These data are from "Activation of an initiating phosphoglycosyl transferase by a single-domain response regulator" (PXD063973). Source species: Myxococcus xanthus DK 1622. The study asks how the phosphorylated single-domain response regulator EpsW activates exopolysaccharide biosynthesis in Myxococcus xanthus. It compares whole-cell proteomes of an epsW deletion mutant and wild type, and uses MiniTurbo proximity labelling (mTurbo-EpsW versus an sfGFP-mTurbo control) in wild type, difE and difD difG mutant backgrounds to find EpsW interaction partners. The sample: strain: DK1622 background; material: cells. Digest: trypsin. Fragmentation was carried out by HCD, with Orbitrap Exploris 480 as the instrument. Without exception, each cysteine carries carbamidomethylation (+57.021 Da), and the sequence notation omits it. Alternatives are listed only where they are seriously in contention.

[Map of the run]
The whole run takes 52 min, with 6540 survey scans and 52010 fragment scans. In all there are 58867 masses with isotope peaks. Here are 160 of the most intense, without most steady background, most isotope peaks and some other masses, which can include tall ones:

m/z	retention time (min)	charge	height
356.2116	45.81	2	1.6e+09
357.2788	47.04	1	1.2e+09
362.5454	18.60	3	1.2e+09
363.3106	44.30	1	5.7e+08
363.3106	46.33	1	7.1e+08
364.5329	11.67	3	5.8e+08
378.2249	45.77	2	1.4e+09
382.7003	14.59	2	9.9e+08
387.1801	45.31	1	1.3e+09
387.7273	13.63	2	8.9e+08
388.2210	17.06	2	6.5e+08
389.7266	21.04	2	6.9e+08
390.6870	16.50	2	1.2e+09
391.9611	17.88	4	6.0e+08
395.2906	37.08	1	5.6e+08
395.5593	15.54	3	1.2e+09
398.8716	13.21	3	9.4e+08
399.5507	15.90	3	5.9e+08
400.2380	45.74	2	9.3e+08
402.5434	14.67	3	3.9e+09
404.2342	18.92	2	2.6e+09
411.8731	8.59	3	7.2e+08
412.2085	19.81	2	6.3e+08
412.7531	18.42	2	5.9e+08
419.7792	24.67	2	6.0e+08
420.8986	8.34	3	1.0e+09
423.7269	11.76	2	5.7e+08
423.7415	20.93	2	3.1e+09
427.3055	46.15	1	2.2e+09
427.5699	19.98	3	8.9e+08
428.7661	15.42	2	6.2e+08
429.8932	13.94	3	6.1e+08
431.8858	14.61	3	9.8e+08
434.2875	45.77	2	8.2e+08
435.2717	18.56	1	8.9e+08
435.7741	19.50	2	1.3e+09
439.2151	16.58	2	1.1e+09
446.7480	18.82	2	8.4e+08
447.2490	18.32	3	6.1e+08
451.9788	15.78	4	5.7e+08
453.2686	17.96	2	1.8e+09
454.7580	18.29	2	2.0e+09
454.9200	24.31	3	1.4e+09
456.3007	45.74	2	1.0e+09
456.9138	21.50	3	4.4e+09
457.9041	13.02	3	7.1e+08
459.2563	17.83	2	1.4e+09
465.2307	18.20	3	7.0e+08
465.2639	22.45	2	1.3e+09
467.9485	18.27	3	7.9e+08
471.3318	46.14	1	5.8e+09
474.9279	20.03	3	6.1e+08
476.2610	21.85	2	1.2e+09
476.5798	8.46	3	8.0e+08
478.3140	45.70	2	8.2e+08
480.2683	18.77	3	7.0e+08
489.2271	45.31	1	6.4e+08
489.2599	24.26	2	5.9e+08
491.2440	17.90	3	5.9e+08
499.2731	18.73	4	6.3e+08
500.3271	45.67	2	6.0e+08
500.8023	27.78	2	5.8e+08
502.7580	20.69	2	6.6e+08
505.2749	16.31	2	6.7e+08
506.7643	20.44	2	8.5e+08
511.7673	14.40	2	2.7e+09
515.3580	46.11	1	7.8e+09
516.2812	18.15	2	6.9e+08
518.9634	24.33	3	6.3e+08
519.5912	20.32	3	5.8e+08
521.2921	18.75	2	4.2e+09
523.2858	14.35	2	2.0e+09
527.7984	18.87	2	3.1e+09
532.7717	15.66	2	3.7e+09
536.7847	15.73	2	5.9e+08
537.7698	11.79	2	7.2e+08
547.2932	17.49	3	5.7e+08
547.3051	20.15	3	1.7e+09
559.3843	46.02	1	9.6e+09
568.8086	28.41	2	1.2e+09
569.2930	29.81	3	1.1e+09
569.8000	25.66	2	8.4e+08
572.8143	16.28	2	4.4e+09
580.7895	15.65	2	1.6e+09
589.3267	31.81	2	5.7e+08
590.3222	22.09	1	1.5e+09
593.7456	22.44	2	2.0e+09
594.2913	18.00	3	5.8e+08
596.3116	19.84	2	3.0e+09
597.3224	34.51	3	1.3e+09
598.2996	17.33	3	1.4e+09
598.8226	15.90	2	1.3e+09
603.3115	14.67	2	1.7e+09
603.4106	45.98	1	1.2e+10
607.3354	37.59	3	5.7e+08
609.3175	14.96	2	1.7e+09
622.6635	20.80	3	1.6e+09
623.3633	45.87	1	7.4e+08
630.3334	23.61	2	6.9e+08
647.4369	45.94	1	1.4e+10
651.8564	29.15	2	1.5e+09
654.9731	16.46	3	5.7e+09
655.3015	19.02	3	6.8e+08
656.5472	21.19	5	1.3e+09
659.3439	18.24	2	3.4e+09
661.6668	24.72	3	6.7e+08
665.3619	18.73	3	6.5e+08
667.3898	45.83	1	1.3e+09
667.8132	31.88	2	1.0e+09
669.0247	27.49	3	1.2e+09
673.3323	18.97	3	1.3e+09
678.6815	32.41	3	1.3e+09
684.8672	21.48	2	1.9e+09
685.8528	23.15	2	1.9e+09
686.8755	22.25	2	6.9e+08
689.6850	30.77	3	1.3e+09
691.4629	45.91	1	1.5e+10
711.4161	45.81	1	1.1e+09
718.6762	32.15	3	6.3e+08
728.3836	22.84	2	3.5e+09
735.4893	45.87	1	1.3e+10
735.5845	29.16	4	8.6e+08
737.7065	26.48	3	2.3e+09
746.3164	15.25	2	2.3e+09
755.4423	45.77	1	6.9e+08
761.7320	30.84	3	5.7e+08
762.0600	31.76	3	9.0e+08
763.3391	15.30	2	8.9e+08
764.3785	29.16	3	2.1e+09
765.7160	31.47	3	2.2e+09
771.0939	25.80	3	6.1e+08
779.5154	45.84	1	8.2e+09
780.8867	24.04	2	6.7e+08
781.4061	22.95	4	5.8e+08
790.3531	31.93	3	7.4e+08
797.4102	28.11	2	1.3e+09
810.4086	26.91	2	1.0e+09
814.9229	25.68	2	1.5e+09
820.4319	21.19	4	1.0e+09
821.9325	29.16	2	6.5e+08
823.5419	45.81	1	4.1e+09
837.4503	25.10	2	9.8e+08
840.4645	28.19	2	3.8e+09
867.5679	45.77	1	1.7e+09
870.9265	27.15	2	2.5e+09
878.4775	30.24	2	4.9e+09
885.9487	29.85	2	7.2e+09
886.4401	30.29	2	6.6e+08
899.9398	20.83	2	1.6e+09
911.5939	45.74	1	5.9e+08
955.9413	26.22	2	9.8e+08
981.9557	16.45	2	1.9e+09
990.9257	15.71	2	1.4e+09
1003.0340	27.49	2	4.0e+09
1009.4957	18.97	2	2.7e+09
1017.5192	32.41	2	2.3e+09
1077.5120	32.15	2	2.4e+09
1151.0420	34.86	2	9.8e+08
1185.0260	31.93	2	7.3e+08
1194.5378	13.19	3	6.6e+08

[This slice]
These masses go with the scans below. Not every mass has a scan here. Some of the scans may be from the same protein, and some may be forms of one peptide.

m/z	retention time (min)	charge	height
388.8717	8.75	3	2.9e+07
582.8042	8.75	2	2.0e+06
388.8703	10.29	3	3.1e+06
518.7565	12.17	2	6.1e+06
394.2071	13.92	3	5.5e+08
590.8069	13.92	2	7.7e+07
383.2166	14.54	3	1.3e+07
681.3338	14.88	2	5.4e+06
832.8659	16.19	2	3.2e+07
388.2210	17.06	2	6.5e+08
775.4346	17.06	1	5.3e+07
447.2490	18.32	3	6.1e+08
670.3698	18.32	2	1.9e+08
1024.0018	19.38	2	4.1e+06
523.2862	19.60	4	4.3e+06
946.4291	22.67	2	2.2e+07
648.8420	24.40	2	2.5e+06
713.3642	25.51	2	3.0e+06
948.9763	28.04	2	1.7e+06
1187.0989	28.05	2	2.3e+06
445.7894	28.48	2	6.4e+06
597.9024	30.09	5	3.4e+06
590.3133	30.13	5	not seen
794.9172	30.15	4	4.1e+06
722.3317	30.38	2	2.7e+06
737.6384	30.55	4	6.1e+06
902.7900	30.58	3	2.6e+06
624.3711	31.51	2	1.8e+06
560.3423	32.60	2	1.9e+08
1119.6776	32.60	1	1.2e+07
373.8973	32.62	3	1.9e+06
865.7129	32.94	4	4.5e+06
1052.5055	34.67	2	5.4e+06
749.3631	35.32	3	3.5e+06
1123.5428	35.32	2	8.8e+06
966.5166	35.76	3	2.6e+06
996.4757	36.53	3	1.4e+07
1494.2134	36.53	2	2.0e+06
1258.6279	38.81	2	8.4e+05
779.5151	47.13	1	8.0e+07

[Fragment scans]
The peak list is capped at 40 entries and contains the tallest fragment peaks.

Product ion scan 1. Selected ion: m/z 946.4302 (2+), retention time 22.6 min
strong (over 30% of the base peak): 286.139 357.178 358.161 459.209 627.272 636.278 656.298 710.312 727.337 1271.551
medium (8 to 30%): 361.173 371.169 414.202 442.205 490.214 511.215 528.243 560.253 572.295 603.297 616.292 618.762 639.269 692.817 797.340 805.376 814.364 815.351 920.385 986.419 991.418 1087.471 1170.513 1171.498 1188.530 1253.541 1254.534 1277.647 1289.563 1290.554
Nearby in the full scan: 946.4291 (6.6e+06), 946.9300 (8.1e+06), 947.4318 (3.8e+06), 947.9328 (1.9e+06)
Best match: DVAAGNQASGDTTTLEDLN [very high, 99%]
Ion assignments: 286.139 (b3), 357.178 (b4), 358.161 (internal LED), 361.173 (y3), 371.169 (internal AGNQ), 414.202 (b5), 459.209 (internal TLED), 490.214 (y4), 511.215 (b6-NH3), 528.243 (b6), 603.297 (y5), 639.269 (b7-NH3), 656.298 (b7), 710.312 (b8-NH3), 727.337 (b8), 797.340 (b9-NH3), 814.364 (b9), 986.419 (b11), 1087.471 (b12), 1170.513 (b13-H2O), 1171.498 (b13-NH3), 1188.530 (b13), 1271.551 (b14-H2O), 1289.563 (b14)

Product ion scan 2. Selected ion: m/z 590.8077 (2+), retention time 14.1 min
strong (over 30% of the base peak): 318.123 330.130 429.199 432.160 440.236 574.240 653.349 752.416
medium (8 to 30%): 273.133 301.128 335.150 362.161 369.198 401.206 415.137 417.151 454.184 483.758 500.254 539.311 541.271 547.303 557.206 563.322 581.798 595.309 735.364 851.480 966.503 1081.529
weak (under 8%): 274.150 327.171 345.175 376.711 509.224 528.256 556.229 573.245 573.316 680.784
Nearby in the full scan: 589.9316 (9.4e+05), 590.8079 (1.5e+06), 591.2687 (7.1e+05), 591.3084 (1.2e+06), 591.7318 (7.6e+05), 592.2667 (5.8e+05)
Best match: VDDVVNVAGHR [very high, 99%]
Ion assignments: 330.130 (b3), 369.198 (y3), 376.711 (y7²⁺), 429.199 (b4), 440.236 (y4), 483.758 (y9²⁺), 528.256 (b5), 539.311 (y5), 541.271 (y10²⁺), 581.798 (precursor-H2O²⁺), 653.349 (y6), 752.416 (y7), 851.480 (y8), 966.503 (y9), 1081.529 (y10)

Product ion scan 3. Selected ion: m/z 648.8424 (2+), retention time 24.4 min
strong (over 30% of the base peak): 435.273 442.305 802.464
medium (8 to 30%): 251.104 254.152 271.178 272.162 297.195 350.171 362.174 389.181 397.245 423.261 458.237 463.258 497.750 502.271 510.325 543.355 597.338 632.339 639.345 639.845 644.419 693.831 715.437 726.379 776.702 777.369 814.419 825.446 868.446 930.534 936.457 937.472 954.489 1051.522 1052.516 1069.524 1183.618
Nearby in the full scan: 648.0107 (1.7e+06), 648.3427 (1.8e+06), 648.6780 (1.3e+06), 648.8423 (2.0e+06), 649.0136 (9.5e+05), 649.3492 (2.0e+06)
Best match: LGTAEVESALVAH [very high, 99%]
Ion assignments: 254.152 (b3-H2O), 272.162 (b3), 597.338 (y6), 639.845 (precursor-H2O²⁺), 726.379 (y7), 825.446 (y8), 954.489 (y9), 1183.618 (y12)

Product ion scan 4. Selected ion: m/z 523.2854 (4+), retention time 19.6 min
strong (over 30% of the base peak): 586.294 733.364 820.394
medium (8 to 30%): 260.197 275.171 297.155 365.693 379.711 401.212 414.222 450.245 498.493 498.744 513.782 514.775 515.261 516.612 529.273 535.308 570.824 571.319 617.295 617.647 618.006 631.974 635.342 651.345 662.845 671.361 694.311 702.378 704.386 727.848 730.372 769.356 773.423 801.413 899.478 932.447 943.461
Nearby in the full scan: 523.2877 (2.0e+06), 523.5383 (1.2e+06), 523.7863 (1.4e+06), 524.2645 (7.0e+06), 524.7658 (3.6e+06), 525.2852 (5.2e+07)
Best match: LVAHETVAEAAVVGRPDDLK [high, 90%]
Ion assignments: 260.197 (y2), 450.245 (y8²⁺), 535.308 (y10²⁺), 570.824 (y11²⁺), 635.342 (y12²⁺), 651.345 (b6), 899.478 (y8)

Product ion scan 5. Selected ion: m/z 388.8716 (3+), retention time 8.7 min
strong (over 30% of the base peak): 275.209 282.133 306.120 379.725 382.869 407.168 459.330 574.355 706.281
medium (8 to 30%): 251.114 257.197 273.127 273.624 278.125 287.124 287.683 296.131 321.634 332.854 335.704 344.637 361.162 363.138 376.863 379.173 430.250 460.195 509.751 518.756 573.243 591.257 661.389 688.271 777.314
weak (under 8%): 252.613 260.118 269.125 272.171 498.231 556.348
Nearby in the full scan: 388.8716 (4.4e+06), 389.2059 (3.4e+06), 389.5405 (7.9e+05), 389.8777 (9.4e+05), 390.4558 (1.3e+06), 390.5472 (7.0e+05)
Best match: [Gln->pyro-Glu]-QGHTPSDALKK [very high, 99%]
Ion assignments: 252.613 (b5²⁺), 257.197 (y2-H2O), 275.209 (y2), 278.125 (a3), 287.124 (b6-H2O²⁺), 287.683 (y5²⁺), 296.131 (b6²⁺), 306.120 (b3), 332.854 (y9³⁺), 344.637 (b7-H2O²⁺), 379.173 (a4), 379.725 (y7²⁺), 382.869 (precursor-H2O³⁺), 407.168 (b4), 430.250 (y8²⁺), 459.330 (y4), 509.751 (b10²⁺), 556.348 (y5-H2O), 573.243 (b6-H2O), 574.355 (y5), 591.257 (b6), 661.389 (y6), 688.271 (b7-H2O), 706.281 (b7), 777.314 (b8)

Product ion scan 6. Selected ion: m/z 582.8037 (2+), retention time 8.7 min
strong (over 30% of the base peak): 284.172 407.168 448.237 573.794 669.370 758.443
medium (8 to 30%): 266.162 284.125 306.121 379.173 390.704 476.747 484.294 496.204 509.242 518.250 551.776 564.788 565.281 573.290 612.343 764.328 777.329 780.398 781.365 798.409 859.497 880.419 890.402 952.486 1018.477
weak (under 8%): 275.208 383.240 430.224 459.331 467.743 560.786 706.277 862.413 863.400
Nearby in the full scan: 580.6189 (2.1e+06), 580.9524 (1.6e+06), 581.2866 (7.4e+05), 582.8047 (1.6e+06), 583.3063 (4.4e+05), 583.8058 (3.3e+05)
The same neutral mass as scan 5, at another charge and at about the same time. Shared peaks include that scan's b3, b4, b7, b8, y2 and y4.
Best match: [Gln->pyro-Glu]-QGHTPSDALKK [very high, 99%]
Ion assignments: 275.208 (y2), 306.121 (b3), 379.173 (a4), 407.168 (b4), 459.331 (y4), 573.794 (precursor-H2O²⁺), 706.277 (b7), 758.443 (y7), 777.329 (b8), 859.497 (y8), 862.413 (a9), 890.402 (b9)

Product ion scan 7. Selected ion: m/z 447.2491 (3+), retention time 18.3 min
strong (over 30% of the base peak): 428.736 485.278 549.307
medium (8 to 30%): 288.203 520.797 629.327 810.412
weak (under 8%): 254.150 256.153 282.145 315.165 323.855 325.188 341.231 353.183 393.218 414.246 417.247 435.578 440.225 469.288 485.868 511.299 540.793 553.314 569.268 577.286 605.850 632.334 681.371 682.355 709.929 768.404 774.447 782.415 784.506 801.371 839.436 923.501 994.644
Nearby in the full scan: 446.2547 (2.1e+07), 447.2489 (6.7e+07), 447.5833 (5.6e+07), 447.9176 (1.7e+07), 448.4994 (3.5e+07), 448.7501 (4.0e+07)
Best match: EIGAIARPDEIR [very high, 99%]
Ion assignments: 282.145 (b3-H2O), 288.203 (y2), 315.165 (y5²⁺), 341.231 (internal IAR), 353.183 (b4-H2O), 393.218 (y6²⁺), 417.247 (y3), 428.736 (y7²⁺), 440.225 (internal ARPD), 485.278 (y8²⁺), 520.797 (y9²⁺), 540.793 (y10-NH3²⁺), 549.307 (y10²⁺), 605.850 (y11²⁺), 629.327 (y5), 768.404 (y6-NH3), 839.436 (y7-NH3), 923.501 (b9)

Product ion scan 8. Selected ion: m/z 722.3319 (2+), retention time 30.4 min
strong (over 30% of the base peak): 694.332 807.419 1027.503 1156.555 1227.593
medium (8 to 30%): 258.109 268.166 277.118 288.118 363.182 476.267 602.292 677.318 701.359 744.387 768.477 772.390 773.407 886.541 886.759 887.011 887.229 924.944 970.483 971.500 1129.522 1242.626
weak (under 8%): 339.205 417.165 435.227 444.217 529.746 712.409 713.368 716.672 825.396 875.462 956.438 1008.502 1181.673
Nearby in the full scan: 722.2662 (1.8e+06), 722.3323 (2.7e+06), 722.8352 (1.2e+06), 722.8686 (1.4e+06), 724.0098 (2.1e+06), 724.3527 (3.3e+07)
Best match: TDAEGYIW[Dioxidation]LMGR [high, 90%]
Ion assignments: 258.109 (internal AEG), 288.118 (b3), 363.182 (y3), 417.165 (b4), 476.267 (y4), 677.318 (y5-NH3), 694.332 (y5), 807.419 (y6), 970.483 (y7), 1027.503 (y8), 1156.555 (y9), 1227.593 (y10)

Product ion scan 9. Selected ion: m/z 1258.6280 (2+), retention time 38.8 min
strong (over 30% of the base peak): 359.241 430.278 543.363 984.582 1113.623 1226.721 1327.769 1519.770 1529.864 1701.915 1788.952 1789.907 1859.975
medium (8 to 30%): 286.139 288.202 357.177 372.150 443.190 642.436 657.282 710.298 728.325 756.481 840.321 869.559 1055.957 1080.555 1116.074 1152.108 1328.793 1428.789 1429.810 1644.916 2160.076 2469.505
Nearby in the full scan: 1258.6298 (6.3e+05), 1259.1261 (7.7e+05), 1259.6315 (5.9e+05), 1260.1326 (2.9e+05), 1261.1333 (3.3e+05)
Best match: DVAAGN[Deamidated]QASGDTTTLEDLNVLAALR [moderate, 80%] or DVAAGNQ[Deamidated]ASGDTTTLEDLNVLAALR [very low, 15%]
Ion assignments under the best match: 286.139 (b3), 288.202 (y2), 357.177 (b4), 359.241 (y3), 372.150 (internal AGN[Deamidated]Q), 430.278 (y4), 543.363 (y5), 642.436 (y6), 657.282 (b7), 710.298 (b8-H2O), 728.325 (b8), 756.481 (y7), 869.559 (y8), 984.582 (y9), 1080.555 (y21²⁺), 1113.623 (y10), 1116.074 (y22²⁺), 1226.721 (y11), 1327.769 (y12), 1428.789 (y13), 1529.864 (y14), 1701.915 (y16), 1788.952 (y17), 1859.975 (y18), 2160.076 (y21)

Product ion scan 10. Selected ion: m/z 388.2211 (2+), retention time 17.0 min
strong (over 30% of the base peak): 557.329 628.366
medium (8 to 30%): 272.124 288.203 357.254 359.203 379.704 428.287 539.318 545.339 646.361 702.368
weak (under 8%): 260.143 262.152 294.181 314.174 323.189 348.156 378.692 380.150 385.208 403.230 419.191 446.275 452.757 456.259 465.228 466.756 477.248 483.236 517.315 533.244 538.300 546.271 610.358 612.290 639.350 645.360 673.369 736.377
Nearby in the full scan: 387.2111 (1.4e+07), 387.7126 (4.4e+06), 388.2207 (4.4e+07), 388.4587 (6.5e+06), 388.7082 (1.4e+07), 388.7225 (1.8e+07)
Best match: FAEALPK [very high, 99%]
Ion assignments: 272.124 (internal AEA), 348.156 (b3), 379.704 (precursor-NH3²⁺), 385.208 (internal AEAL), 419.191 (b4), 428.287 (y4), 539.318 (y5-H2O), 557.329 (y5), 610.358 (y6-H2O), 628.366 (y6)

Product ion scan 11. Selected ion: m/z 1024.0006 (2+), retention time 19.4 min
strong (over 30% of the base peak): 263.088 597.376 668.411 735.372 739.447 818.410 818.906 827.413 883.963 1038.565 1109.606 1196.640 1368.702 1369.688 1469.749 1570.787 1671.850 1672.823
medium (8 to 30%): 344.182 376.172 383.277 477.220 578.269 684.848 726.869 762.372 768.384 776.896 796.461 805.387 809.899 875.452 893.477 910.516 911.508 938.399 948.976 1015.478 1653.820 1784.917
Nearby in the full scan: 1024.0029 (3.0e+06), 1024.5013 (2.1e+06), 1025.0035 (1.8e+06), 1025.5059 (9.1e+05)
Best match: LLRDVAAGNQASGDTTTLED [very high, 99%]
Ion assignments: 263.088 (y2), 344.182 (internal TLE), 376.172 (y3), 383.277 (b3), 477.220 (y4), 578.269 (y5), 597.376 (b5), 668.411 (b6), 684.848 (b14²⁺), 735.372 (b15²⁺), 739.447 (b7), 776.896 (b16-H2O²⁺), 827.413 (b17-H2O²⁺), 883.963 (b18-H2O²⁺), 910.516 (b9), 938.399 (y9), 948.976 (b19-NH3²⁺), 1038.565 (b10), 1109.606 (b11), 1196.640 (b12), 1368.702 (b14), 1469.749 (b15), 1570.787 (b16), 1653.820 (b17-H2O), 1784.917 (b18)

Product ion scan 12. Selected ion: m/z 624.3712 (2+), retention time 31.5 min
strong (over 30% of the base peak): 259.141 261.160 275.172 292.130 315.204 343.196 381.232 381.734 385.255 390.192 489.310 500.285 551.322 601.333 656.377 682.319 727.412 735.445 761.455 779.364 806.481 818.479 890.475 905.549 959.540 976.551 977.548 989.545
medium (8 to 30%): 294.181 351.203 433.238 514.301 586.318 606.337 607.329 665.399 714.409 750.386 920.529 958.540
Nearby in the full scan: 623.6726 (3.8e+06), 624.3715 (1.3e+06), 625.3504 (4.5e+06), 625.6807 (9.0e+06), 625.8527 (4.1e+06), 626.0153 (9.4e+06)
Best match: GTALVAFVTLKQ [high, 85%]
Ion assignments: 275.172 (y2), 315.204 (a4), 343.196 (b4), 489.310 (y4), 735.445 (y6), 806.481 (y7), 905.549 (y8)

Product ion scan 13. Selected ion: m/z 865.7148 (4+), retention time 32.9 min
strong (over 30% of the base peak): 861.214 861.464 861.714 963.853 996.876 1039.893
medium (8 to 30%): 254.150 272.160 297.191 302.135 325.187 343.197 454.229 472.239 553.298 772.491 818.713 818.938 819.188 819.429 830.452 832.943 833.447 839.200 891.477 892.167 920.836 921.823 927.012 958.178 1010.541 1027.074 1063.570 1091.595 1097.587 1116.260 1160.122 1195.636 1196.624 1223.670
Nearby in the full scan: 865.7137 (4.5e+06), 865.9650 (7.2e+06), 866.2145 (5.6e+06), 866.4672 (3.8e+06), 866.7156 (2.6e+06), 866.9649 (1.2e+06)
Best match: LGTAEVESALVAHETVAEAAVVGRPDDLKGTALVA [high, 90%]
Ion assignments: 254.150 (b3-H2O), 272.160 (b3), 302.135 (internal TAE), 325.187 (b4-H2O), 343.197 (b4), 454.229 (b5-H2O), 472.239 (b5), 553.298 (b6-H2O), 772.491 (y8), 830.452 (y25³⁺), 861.214 (precursor-H2O⁴⁺), 861.464 (precursor-NH3⁴⁺), 861.714 (precursor-NH3⁴⁺ iso1), 920.836 (y28³⁺), 927.012 (y19²⁺), 963.853 (y29³⁺), 996.876 (y30³⁺), 1027.074 (y21²⁺), 1039.893 (y31³⁺), 1063.570 (y32³⁺), 1091.595 (y22²⁺), 1116.260 (y34³⁺), 1160.122 (y23²⁺), 1195.636 (y24²⁺)

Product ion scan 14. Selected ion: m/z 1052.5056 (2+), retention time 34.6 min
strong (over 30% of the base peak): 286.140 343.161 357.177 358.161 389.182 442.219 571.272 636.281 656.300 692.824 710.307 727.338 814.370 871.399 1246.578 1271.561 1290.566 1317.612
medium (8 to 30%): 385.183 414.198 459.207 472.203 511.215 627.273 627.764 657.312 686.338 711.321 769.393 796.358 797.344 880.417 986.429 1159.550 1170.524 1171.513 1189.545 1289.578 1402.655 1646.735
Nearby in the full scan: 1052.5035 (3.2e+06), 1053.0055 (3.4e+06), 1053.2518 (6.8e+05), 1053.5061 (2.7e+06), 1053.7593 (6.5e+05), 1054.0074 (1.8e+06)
Relative to scan 1, the neutral mass is about 212.15 Da heavier. Recurring here: scan 1's b3, b4, b5, b7, b8 and b9.
Best match: DVAAGNQASGDTTTLEDLNVL [very high, 99%]
Ion assignments: 286.140 (b3), 343.161 (internal DLN), 357.177 (b4), 358.161 (internal LED), 414.198 (b5), 459.207 (internal TLED), 472.203 (internal EDLN), 511.215 (b6-NH3), 656.300 (b7), 710.307 (b8-NH3), 727.338 (b8), 796.358 (b9-H2O), 797.344 (b9-NH3), 814.370 (b9), 871.399 (b10), 1271.561 (b14-H2O), 1402.655 (b15)

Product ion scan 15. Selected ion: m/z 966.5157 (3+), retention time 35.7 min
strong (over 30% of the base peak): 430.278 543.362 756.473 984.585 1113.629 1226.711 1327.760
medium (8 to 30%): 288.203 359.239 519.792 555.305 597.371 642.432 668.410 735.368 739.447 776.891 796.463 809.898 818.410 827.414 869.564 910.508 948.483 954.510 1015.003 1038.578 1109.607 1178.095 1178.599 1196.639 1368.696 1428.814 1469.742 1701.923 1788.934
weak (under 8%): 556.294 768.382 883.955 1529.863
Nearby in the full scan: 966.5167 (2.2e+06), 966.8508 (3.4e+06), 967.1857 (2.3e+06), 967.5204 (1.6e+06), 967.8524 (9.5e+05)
Relative to scan 11, this peptide measures about 850.54 Da heavier. The peaks in common include scan 11's b7, b9, b10, b11, b12, b14, b15 and b15²⁺. Moved by the same mass: that scan's y2 to 1113.629 (y10 here), y3 to 1226.711 (y11 here), y4 to 1327.760 (y12 here), y5 to 1428.814 (y13 here), y9 to 1788.934 (y17 here).
Best match: LLRDVAAGNQASGDTTTLEDLNVLAALR [very high, 99%]
Ion assignments: 288.203 (y2), 359.239 (y3), 430.278 (y4), 519.792 (b10²⁺), 543.362 (y5), 555.305 (b11²⁺), 597.371 (b5), 642.432 (y6), 668.410 (b6), 735.368 (b15²⁺), 739.447 (b7), 756.473 (y7), 776.891 (b16-H2O²⁺), 796.463 (b8), 827.414 (b17-H2O²⁺), 869.564 (y8), 883.955 (b18-H2O²⁺), 910.508 (b9), 948.483 (b19-H2O²⁺), 984.585 (y9), 1015.003 (b20²⁺), 1038.578 (b10), 1109.607 (b11), 1113.629 (y10), 1178.095 (b23²⁺), 1178.599 (b23²⁺ iso1), 1196.639 (b12), 1226.711 (y11), 1327.760 (y12), 1368.696 (b14), 1428.814 (y13), 1469.742 (b15), 1529.863 (y14), 1701.923 (y16), 1788.934 (y17)

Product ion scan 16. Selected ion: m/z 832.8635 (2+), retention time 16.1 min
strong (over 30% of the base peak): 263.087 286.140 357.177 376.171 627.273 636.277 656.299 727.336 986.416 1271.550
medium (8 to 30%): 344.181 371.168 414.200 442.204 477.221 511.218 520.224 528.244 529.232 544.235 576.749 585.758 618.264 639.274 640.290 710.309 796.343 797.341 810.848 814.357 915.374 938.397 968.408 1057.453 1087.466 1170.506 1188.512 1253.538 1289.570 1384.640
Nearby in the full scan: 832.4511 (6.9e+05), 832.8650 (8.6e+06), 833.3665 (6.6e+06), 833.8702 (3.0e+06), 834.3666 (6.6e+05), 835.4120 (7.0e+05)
Against scan 1, this peptide measures about 227.13 Da lighter. Shared peaks include that scan's b5, b6, b7, b8, b11, b12, b13 and b14. Shifted by that mass: that scan's y4 to 263.087 (y2 here), y5 to 376.171 (y3 here).
Best match: DVAAGNQASGDTTTLED [very high, 99%]
Ion assignments: 263.087 (y2), 286.140 (b3), 344.181 (internal TLE), 357.177 (b4), 371.168 (internal AGNQ), 376.171 (y3), 414.200 (b5), 477.221 (y4), 511.218 (b6-NH3), 528.244 (b6), 639.274 (b7-NH3), 656.299 (b7), 710.309 (b8-NH3), 727.336 (b8), 797.341 (b9-NH3), 938.397 (y9), 968.408 (b11-H2O), 986.416 (b11), 1087.466 (b12), 1170.506 (b13-H2O), 1188.512 (b13), 1271.550 (b14-H2O), 1289.570 (b14), 1384.640 (b15-H2O)

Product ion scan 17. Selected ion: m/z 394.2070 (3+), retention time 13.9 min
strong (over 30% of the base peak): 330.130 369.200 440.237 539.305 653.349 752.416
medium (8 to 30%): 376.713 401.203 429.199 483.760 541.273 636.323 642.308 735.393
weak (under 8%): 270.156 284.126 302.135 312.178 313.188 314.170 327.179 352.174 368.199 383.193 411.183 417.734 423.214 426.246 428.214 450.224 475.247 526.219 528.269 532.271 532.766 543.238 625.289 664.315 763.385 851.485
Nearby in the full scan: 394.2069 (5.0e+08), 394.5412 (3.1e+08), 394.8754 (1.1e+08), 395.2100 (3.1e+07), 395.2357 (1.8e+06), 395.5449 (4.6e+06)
Same neutral mass as scan 2, at another charge and at about the same time. Shared peaks include that scan's y4, y5, y6, y7, y7²⁺, y8, y9²⁺ and y10²⁺.
Best match: VDDVVNVAGHR [very high, 99%]
Ion assignments: 270.156 (y5²⁺), 302.135 (a3), 312.178 (y2), 313.188 (internal VVN), 314.170 (internal DVV), 327.179 (y6²⁺), 330.130 (b3), 352.174 (y3-NH3), 368.199 (y7-NH3²⁺), 369.200 (y3), 376.713 (y7²⁺), 401.203 (a4), 411.183 (b4-H2O), 417.734 (y8-NH3²⁺), 423.214 (y4-NH3), 426.246 (y8²⁺), 428.214 (internal DVVN), 429.199 (b4), 440.237 (y4), 475.247 (y9-NH3²⁺), 483.760 (y9²⁺), 528.269 (b5), 532.271 (y10-H2O²⁺), 539.305 (y5), 541.273 (y10²⁺), 625.289 (b6-NH3), 636.323 (y6-NH3), 642.308 (b6), 653.349 (y6), 735.393 (y7-NH3), 752.416 (y7), 851.485 (y8)

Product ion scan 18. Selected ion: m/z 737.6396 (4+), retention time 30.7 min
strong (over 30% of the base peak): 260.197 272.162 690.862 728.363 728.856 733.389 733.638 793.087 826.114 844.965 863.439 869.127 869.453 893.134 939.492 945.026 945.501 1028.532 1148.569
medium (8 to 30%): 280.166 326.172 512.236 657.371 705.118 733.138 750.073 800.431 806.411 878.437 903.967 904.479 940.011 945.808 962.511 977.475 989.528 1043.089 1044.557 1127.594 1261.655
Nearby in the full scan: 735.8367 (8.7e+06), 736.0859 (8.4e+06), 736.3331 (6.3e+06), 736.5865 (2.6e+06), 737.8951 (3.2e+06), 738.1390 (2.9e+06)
Relative to scan 13, this peptide measures about 512.30 Da lighter. Recurring here: scan 13's b3. Shifted by that mass, divided by the ion's charge: that scan's y8 to 260.197 (y2 here), y23²⁺ to 903.967 (y17²⁺ here), y24²⁺ to 939.492 (y18²⁺ here), y28³⁺ to 750.073 (y22³⁺ here), y29³⁺ to 793.087 (y23³⁺ here).
Best match: LGTAEVESALVAHETVAEAAVVGRPDDLK [high, 90%]
Ion assignments: 260.197 (y2), 272.162 (b3), 733.138 (precursor-H2O⁴⁺), 733.389 (precursor-NH3⁴⁺), 733.638 (precursor-NH3⁴⁺ iso1), 750.073 (y22³⁺), 793.087 (y23³⁺), 800.431 (y7), 826.114 (y24³⁺), 869.127 (y25³⁺), 903.967 (y17²⁺), 939.492 (y18²⁺), 945.501 (y28³⁺)
Probably mixed in: AVAVHQEQPVTVPLTHLVGWQGNLTPR (4+, m/z 737.65): 657.371 (y6), 863.439 (b8), 1028.532 (y9), 1127.594 (y10)

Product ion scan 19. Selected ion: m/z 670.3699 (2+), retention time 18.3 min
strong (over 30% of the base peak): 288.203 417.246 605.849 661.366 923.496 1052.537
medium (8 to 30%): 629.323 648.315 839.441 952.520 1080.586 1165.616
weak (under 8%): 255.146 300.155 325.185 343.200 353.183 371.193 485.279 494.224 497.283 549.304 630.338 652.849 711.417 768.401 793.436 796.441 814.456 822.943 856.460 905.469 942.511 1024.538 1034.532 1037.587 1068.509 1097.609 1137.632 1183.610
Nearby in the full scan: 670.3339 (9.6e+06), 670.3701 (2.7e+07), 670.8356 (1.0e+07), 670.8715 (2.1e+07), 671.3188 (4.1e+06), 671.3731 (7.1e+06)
Same neutral mass as scan 7, at another charge and at about the same time. The peaks in common include scan 7's b9, y2, y3, y5, y8²⁺, y10²⁺ and y11²⁺.
Best match: EIGAIARPDEIR [very high, 99%]
Ion assignments: 288.203 (y2), 300.155 (b3), 343.200 (a4), 353.183 (b4-H2O), 371.193 (b4), 417.246 (y3), 485.279 (y8²⁺), 549.304 (y10²⁺), 605.849 (y11²⁺), 629.323 (y5), 661.366 (precursor-H2O²⁺), 711.417 (b7), 768.401 (y6-NH3), 839.441 (y7-NH3), 856.460 (y7), 923.496 (b9), 952.520 (y8-NH3), 1024.538 (a10), 1034.532 (b10-H2O), 1052.537 (b10), 1080.586 (y10-NH3), 1097.609 (y10), 1137.632 (a11), 1165.616 (b11)

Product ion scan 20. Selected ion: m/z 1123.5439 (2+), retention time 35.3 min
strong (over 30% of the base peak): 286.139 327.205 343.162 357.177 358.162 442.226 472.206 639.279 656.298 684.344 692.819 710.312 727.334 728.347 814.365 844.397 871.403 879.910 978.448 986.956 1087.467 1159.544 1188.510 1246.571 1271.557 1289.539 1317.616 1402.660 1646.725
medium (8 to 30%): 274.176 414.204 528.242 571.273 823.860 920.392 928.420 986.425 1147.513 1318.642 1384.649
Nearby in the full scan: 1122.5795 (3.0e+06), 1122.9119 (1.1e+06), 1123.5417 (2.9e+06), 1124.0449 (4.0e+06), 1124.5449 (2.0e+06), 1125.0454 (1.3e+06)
Relative to scan 14, the neutral mass is about 142.08 Da heavier. The peaks in common include scan 14's b3, b4, b5, b7, b8, b9, b10 and b15.
Best match: DVAAGNQASGDTTTLEDLNVLAA [very high, 99%]
Ion assignments: 274.176 (y3), 286.139 (b3), 327.205 (internal LNV), 343.162 (internal DLN), 357.177 (b4), 358.162 (internal LED), 414.204 (b5), 472.206 (internal EDLN), 528.242 (b6), 639.279 (b7-NH3), 656.298 (b7), 710.312 (b8-NH3), 727.334 (b8), 814.365 (b9), 871.403 (b10), 986.425 (b11), 1087.467 (b12), 1188.510 (b13), 1271.557 (b14-H2O), 1289.539 (b14), 1384.649 (b15-H2O), 1402.660 (b15), 1646.725 (b17)

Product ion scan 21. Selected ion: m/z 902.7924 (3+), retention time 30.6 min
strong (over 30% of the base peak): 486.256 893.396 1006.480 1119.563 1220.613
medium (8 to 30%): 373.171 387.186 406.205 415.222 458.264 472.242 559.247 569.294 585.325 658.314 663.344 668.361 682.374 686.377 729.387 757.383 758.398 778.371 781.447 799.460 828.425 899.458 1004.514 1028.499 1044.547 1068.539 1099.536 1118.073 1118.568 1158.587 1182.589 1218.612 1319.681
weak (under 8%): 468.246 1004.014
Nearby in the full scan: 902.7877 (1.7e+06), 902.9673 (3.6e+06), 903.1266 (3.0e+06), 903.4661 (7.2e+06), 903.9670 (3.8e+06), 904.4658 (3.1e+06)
Best match: LGTAEVESALVAHETVAEAAVVGRPDD [high, 90%]
Ion assignments: 387.186 (internal VESA), 406.205 (y8-NH3²⁺), 472.242 (b5), 559.247 (y5), 658.314 (y6), 757.383 (y7), 828.425 (y8), 899.458 (y9), 1004.014 (y20²⁺), 1004.514 (y20²⁺ iso1), 1028.499 (y10), 1068.539 (y21²⁺), 1099.536 (y11), 1118.073 (y22²⁺), 1118.568 (y22²⁺ iso1), 1182.589 (y23²⁺)

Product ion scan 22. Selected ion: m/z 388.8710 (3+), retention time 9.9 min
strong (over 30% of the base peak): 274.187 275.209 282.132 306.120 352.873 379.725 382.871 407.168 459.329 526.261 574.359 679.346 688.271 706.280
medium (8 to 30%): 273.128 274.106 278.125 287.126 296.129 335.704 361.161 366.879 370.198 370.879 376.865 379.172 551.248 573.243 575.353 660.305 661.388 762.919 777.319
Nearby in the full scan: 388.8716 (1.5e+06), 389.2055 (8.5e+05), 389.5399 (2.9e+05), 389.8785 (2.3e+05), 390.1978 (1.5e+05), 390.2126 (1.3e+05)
The same neutral mass as scan 6, at another charge. Shared peaks include scan 6's b3, b4, b7, b8, y2 and y4.
Best match: [Gln->pyro-Glu]-QGHTPSDALKK [very high, 99%]
Ion assignments: 274.106 (internal SDA), 275.209 (y2), 278.125 (a3), 287.126 (b6-H2O²⁺), 296.129 (b6²⁺), 306.120 (b3), 379.172 (a4), 379.725 (y7²⁺), 382.871 (precursor-H2O³⁺), 407.168 (b4), 459.329 (y4), 573.243 (b6-H2O), 574.359 (y5), 661.388 (y6), 688.271 (b7-H2O), 706.280 (b7), 777.319 (b8)

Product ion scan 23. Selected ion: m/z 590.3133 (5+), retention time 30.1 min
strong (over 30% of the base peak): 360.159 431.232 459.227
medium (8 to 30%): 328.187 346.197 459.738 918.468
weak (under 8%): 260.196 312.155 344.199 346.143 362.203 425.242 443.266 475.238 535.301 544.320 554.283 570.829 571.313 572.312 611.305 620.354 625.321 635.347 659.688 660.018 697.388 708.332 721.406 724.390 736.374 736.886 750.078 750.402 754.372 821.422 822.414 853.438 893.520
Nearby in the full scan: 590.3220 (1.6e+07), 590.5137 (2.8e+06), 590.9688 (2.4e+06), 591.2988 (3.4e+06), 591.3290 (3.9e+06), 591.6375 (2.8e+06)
Compared with scan 13, the neutral mass is about 512.30 Da lighter. Shifted by that mass, divided by the ion's charge: that scan's y8 to 260.196 (y2 here), y25³⁺ to 659.688 (y19³⁺ here), y28³⁺ to 750.078 (y22³⁺ here).
Best match: LGTAEVESALVAHETVAEAAVVGRPDDLK [high, 90%]
Ion assignments: 260.196 (y2), 535.301 (y10²⁺), 570.829 (y11²⁺), 571.313 (b6), 635.347 (y12²⁺), 659.688 (y19³⁺), 660.018 (y19³⁺ iso1), 697.388 (y20³⁺), 750.078 (y22³⁺)
Probably mixed in: EAVPVDLEPLGNDQFK (3+, m/z 590.97): 611.305 (b6), 708.332 (y6), 724.390 (b7), 821.422 (y7), 853.438 (b8), 918.468 (y8)

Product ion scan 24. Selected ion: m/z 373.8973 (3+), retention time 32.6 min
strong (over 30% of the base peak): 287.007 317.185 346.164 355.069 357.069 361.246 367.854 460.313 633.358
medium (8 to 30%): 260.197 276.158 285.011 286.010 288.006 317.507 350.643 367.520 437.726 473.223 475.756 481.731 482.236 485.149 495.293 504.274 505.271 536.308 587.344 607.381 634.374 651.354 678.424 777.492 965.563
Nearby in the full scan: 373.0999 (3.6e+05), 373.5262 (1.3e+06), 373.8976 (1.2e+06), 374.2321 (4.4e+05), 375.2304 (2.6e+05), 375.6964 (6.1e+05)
Compared with scan 12, the neutral mass is about 128.06 Da lighter. Moved by the same mass: scan 12's y4 to 361.246 (y3 here), y6 to 607.381 (y5 here), y7 to 678.424 (y6 here), y8 to 777.492 (y7 here).
Best match: GTALVAFVTLK [very high, 99%]
Ion assignments: 260.197 (y2), 361.246 (y3), 460.313 (y4), 495.293 (b6-H2O), 607.381 (y5), 678.424 (y6), 777.492 (y7)

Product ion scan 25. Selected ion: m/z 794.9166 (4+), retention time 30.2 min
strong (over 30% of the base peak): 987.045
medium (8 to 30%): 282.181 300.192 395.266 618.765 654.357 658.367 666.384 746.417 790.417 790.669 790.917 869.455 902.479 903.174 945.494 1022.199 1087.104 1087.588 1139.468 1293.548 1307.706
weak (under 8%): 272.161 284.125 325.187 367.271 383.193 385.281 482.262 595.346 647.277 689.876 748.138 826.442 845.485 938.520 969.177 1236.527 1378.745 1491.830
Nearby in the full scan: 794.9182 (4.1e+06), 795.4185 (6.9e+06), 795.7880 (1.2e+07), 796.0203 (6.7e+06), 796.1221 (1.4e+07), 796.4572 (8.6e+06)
Relative to scan 18, this peptide measures about 229.11 Da heavier. Recurring here: that scan's b3. Shifted by that mass, divided by the ion's charge: that scan's y22³⁺ to 826.442 (y25³⁺ here), y23³⁺ to 869.455 (y26³⁺ here), y24³⁺ to 902.479 (y27³⁺ here), y25³⁺ to 945.494 (y28³⁺ here).
Best match: LGTAEVESALVAHETVAEAAVVGRPDDLKGTA [low, 60%]
Ion assignments: 272.161 (b3), 325.187 (b4-H2O), 790.417 (precursor-H2O⁴⁺), 790.669 (precursor-NH3⁴⁺), 790.917 (precursor-NH3⁴⁺ iso1), 826.442 (y25³⁺), 869.455 (y26³⁺), 902.479 (y27³⁺), 945.494 (y28³⁺), 969.177 (y29³⁺)

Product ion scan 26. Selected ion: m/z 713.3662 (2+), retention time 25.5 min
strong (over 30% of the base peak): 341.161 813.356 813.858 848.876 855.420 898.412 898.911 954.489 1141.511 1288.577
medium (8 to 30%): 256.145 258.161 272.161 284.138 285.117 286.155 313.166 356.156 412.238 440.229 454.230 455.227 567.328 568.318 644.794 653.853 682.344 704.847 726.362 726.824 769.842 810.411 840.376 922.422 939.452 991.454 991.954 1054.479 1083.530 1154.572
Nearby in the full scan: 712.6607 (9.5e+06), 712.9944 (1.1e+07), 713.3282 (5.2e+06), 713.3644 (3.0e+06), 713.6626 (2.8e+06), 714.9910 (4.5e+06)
Compared with scan 3, this peptide measures about 129.05 Da heavier. Shared peaks include that scan's b3. Moved by the same mass: that scan's y7 to 855.420 (y8 here), y8 to 954.489 (y9 here), y9 to 1083.530 (y10 here).
Best match: LGTAEVESALVAHE [very high, 99%]
Ion assignments: 272.161 (b3), 285.117 (y2), 356.156 (y3), 454.230 (b5-H2O), 455.227 (y4), 568.318 (y5), 682.344 (b7-H2O), 704.847 (precursor-NH3²⁺), 855.420 (y8), 954.489 (y9), 1083.530 (y10), 1154.572 (y11)

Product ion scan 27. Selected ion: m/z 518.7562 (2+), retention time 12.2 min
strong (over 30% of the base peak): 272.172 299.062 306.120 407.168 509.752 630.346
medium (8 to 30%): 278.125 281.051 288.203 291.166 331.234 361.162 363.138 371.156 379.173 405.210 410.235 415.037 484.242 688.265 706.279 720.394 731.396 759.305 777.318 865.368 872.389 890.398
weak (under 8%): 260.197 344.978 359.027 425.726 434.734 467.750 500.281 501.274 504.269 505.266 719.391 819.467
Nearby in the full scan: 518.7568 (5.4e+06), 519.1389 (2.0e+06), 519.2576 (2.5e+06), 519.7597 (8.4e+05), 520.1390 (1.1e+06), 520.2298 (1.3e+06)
Compared with scan 22, this peptide measures about 128.09 Da lighter. Shared peaks include scan 22's b3, b4, b7 and b8. Shifted by that mass: scan 22's y4 to 331.234 (y3 here).
Best match: [Gln->pyro-Glu]-QGHTPSDALK [very high, 99%]
Ion assignments: 260.197 (y2), 278.125 (a3), 306.120 (b3), 331.234 (y3), 371.156 (internal PSDA), 379.173 (a4), 407.168 (b4), 425.726 (y8-H2O²⁺), 434.734 (y8²⁺), 484.242 (internal PSDAL), 509.752 (precursor-H2O²⁺), 630.346 (y6), 688.265 (b7-H2O), 706.279 (b7), 731.396 (y7), 759.305 (b8-H2O), 777.318 (b8), 872.389 (b9-H2O), 890.398 (b9)

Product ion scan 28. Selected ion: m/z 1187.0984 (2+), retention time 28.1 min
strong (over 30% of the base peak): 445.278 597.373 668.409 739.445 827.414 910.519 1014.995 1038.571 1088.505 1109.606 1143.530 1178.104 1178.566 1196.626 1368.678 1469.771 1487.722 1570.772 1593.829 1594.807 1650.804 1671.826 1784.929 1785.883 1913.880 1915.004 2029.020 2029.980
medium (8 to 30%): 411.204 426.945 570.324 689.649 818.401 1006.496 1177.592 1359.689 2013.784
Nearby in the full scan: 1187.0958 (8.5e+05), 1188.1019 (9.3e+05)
Against scan 11, the neutral mass is about 326.20 Da heavier. Recurring here: that scan's b7, b9, b10, b11, b12, b14, b16 and b18.
Best match: LLRDVAAGNQASGDTTTLEDLNV [very high, 99%]
Ion assignments: 597.373 (b5), 668.409 (b6), 739.445 (b7), 827.414 (b17-H2O²⁺), 910.519 (b9), 1006.496 (b20-NH3²⁺), 1014.995 (b20²⁺), 1038.571 (b10), 1109.606 (b11), 1178.104 (precursor-H2O²⁺), 1178.566 (precursor-NH3²⁺), 1196.626 (b12), 1368.678 (b14), 1570.772 (b16), 1671.826 (b17), 1784.929 (b18)

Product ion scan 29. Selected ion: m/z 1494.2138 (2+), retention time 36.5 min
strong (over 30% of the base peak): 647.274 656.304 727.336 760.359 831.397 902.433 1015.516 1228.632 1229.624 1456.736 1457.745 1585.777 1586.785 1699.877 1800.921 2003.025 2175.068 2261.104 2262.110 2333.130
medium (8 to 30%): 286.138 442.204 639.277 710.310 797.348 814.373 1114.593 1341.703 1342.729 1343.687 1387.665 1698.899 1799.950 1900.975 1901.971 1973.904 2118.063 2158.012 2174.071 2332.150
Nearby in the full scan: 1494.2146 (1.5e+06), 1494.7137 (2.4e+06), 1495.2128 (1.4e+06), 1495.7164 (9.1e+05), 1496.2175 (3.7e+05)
Compared with scan 20, the neutral mass is about 741.34 Da heavier. Recurring here: scan 20's b3, b7, b8 and b9. Moved by the same mass: scan 20's y3 to 1015.516 (y9 here).
Best match: DVAAGNQASGDTTTLEDLNVLAALRQNDD [very high, 99%]
Ion assignments: 286.138 (b3), 639.277 (b7-NH3), 647.274 (y5), 656.304 (b7), 710.310 (b8-NH3), 727.336 (b8), 760.359 (y6), 797.348 (b9-NH3), 814.373 (b9), 831.397 (y7), 902.433 (y8), 1015.516 (y9), 1114.593 (y10), 1228.632 (y11), 1341.703 (y12), 1456.736 (y13), 1457.745 (y13 iso1), 1585.777 (y14), 1586.785 (y14 iso1), 1698.899 (y15), 1900.975 (y17), 1901.971 (y17 iso1), 2174.071 (y20), 2261.104 (y21), 2332.150 (y22)

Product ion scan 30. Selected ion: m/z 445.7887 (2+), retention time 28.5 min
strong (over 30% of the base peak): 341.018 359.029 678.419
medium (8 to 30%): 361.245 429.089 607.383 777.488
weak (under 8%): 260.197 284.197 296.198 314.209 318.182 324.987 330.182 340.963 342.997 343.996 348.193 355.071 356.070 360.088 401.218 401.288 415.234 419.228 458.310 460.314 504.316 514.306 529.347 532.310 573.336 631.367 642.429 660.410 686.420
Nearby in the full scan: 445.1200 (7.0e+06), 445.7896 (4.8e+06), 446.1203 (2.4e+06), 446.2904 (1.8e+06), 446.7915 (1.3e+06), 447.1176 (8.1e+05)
Against scan 24, the neutral mass is about 229.11 Da lighter. Recurring here: scan 24's y2, y3, y4, y5, y6 and y7.
Best match: LVAFVTLK [very high, 99%]
Ion assignments: 260.197 (y2), 284.197 (b3), 296.198 (internal VTL-H2O), 314.209 (internal VTL), 318.182 (internal VAF), 330.182 (internal FVT-H2O), 348.193 (internal FVT), 361.245 (y3), 419.228 (internal AFVT), 460.314 (y4), 607.383 (y5), 660.410 (y6-H2O), 678.419 (y6), 777.488 (y7)

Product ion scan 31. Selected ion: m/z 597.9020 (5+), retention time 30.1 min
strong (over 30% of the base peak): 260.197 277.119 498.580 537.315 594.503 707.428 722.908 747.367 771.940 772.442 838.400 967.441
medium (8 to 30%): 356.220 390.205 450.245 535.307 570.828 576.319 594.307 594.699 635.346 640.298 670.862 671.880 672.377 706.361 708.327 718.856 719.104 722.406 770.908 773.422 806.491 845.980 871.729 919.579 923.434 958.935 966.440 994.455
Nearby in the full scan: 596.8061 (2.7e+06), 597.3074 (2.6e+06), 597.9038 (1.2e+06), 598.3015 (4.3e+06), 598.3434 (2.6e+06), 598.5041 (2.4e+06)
Best match: LGTAEVESALVAHETVAEAAVVGRPDDLK with a calcium ion in place of two protons (+37.947 Da); the site is not settled [low, 40%]
Ion assignments: 260.197 (y2), 450.245 (y8²⁺), 535.307 (y10²⁺), 570.828 (y11²⁺), 594.307 (precursor-H2O⁵⁺), 594.503 (precursor-NH3⁵⁺), 594.699 (precursor-NH3⁵⁺ iso1), 635.346 (y12²⁺), 670.862 (y13²⁺), 770.908 (y15²⁺), 923.434 (b18²⁺), 958.935 (b19²⁺), 994.455 (b20²⁺)

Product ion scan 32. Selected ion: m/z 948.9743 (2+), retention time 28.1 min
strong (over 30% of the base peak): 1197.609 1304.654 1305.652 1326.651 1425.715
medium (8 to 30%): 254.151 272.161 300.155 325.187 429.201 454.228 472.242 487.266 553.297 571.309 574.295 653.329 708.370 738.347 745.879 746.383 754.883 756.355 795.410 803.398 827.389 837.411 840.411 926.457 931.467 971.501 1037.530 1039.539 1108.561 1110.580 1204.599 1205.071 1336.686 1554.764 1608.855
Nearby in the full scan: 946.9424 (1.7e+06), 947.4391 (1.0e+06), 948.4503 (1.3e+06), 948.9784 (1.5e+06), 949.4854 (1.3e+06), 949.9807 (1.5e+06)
Relative to scan 26, the neutral mass is about 471.22 Da heavier. Recurring here: that scan's b3. Shifted by that mass: that scan's y3 to 827.389 (y8 here), y4 to 926.457 (y9 here), y5 to 1039.539 (y10 here), y8 to 1326.651 (y13 here), y9 to 1425.715 (y14 here).
Best match: LGTAEVESALVAHETVAEA [high, 90%]
Ion assignments: 254.151 (b3-H2O), 272.161 (b3), 300.155 (internal AEV), 325.187 (b4-H2O), 454.228 (b5-H2O), 472.242 (b5), 553.297 (b6-H2O), 571.309 (b6), 738.347 (y7-H2O), 745.879 (b15-H2O²⁺), 746.383 (b15-H2O²⁺ iso1), 754.883 (b15²⁺), 756.355 (y7), 795.410 (b16-H2O²⁺), 827.389 (y8), 840.411 (b9-H2O), 926.457 (y9), 971.501 (b10), 1039.539 (y10), 1110.580 (y11), 1197.609 (y12), 1326.651 (y13), 1425.715 (y14), 1554.764 (y15)

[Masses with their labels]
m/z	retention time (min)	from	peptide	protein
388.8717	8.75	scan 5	[Gln->pyro-Glu]-QGHTPSDALKK	acsA
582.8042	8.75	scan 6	[Gln->pyro-Glu]-QGHTPSDALKK	acsA
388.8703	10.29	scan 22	[Gln->pyro-Glu]-QGHTPSDALKK	acsA
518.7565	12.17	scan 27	[Gln->pyro-Glu]-QGHTPSDALK	acsA
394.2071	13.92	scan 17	VDDVVNVAGHR	acsA
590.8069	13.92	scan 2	VDDVVNVAGHR	acsA
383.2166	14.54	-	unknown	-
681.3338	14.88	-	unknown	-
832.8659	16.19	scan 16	DVAAGNQASGDTTTLED	acsA
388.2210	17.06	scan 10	FAEALPK	acsA
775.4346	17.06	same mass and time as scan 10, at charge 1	FAEALPK	acsA
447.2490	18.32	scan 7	EIGAIARPDEIR	acsA
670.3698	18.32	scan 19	EIGAIARPDEIR	acsA
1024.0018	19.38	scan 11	LLRDVAAGNQASGDTTTLED	acsA
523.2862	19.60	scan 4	LVAHETVAEAAVVGRPDDLK	acsA
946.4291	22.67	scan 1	DVAAGNQASGDTTTLEDLN	acsA
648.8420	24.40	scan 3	LGTAEVESALVAH	acsA
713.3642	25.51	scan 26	LGTAEVESALVAHE	acsA
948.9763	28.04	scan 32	LGTAEVESALVAHETVAEA	acsA
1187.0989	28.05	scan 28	LLRDVAAGNQASGDTTTLEDLNV	acsA
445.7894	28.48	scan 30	LVAFVTLK	acsA
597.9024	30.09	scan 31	LGTAEVESALVAHETVAEAAVVGRPDDLK, carrying a calcium ion in place of two protons (+37.947 Da) at an undetermined site (only a guess)	acsA, if the peptide is right
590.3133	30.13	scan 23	LGTAEVESALVAHETVAEAAVVGRPDDLK	acsA
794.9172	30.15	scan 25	LGTAEVESALVAHETVAEAAVVGRPDDLKGTA (uncertain)	acsA, if the peptide is right
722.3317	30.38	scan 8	TDAEGYIW[Dioxidation]LMGR	acsA
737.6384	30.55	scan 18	LGTAEVESALVAHETVAEAAVVGRPDDLK	acsA
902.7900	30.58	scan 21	LGTAEVESALVAHETVAEAAVVGRPDD	acsA
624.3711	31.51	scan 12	GTALVAFVTLKQ	acsA
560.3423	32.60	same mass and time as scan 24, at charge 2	GTALVAFVTLK	acsA
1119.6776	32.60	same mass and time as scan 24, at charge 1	GTALVAFVTLK	acsA
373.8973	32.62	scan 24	GTALVAFVTLK	acsA
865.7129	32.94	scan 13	LGTAEVESALVAHETVAEAAVVGRPDDLKGTALVA	acsA
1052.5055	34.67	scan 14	DVAAGNQASGDTTTLEDLNVL	acsA
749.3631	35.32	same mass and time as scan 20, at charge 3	DVAAGNQASGDTTTLEDLNVLAA	acsA
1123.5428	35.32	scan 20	DVAAGNQASGDTTTLEDLNVLAA	acsA
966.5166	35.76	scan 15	LLRDVAAGNQASGDTTTLEDLNVLAALR	acsA
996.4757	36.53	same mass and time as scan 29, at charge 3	DVAAGNQASGDTTTLEDLNVLAALRQNDD	acsA
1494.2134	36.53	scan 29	DVAAGNQASGDTTTLEDLNVLAALRQNDD	acsA
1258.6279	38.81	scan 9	DVAAGN[Deamidated]QASGDTTTLEDLNVLAALR (site uncertain)	acsA
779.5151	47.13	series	probably a PEG-type polymer or detergent, one of a series 44.026 Da apart in neutral mass	-

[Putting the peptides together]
- Scans 1, 2, 3, 4, 5, 6, 7, 8, 9, 10, 11, 12, 13, 14, 15, 16, 17, 18, 19, 20, 21, 22, 23, 24, 26, 27, 28, 29, 30 and 32: 25 peptides of Acetyl-coenzyme A synthetase (acsA, Q1D984). These scans cover residues 517-590, 599-617 and 627-658 of its 658 residues. Scans 25 and 31 may belong here too.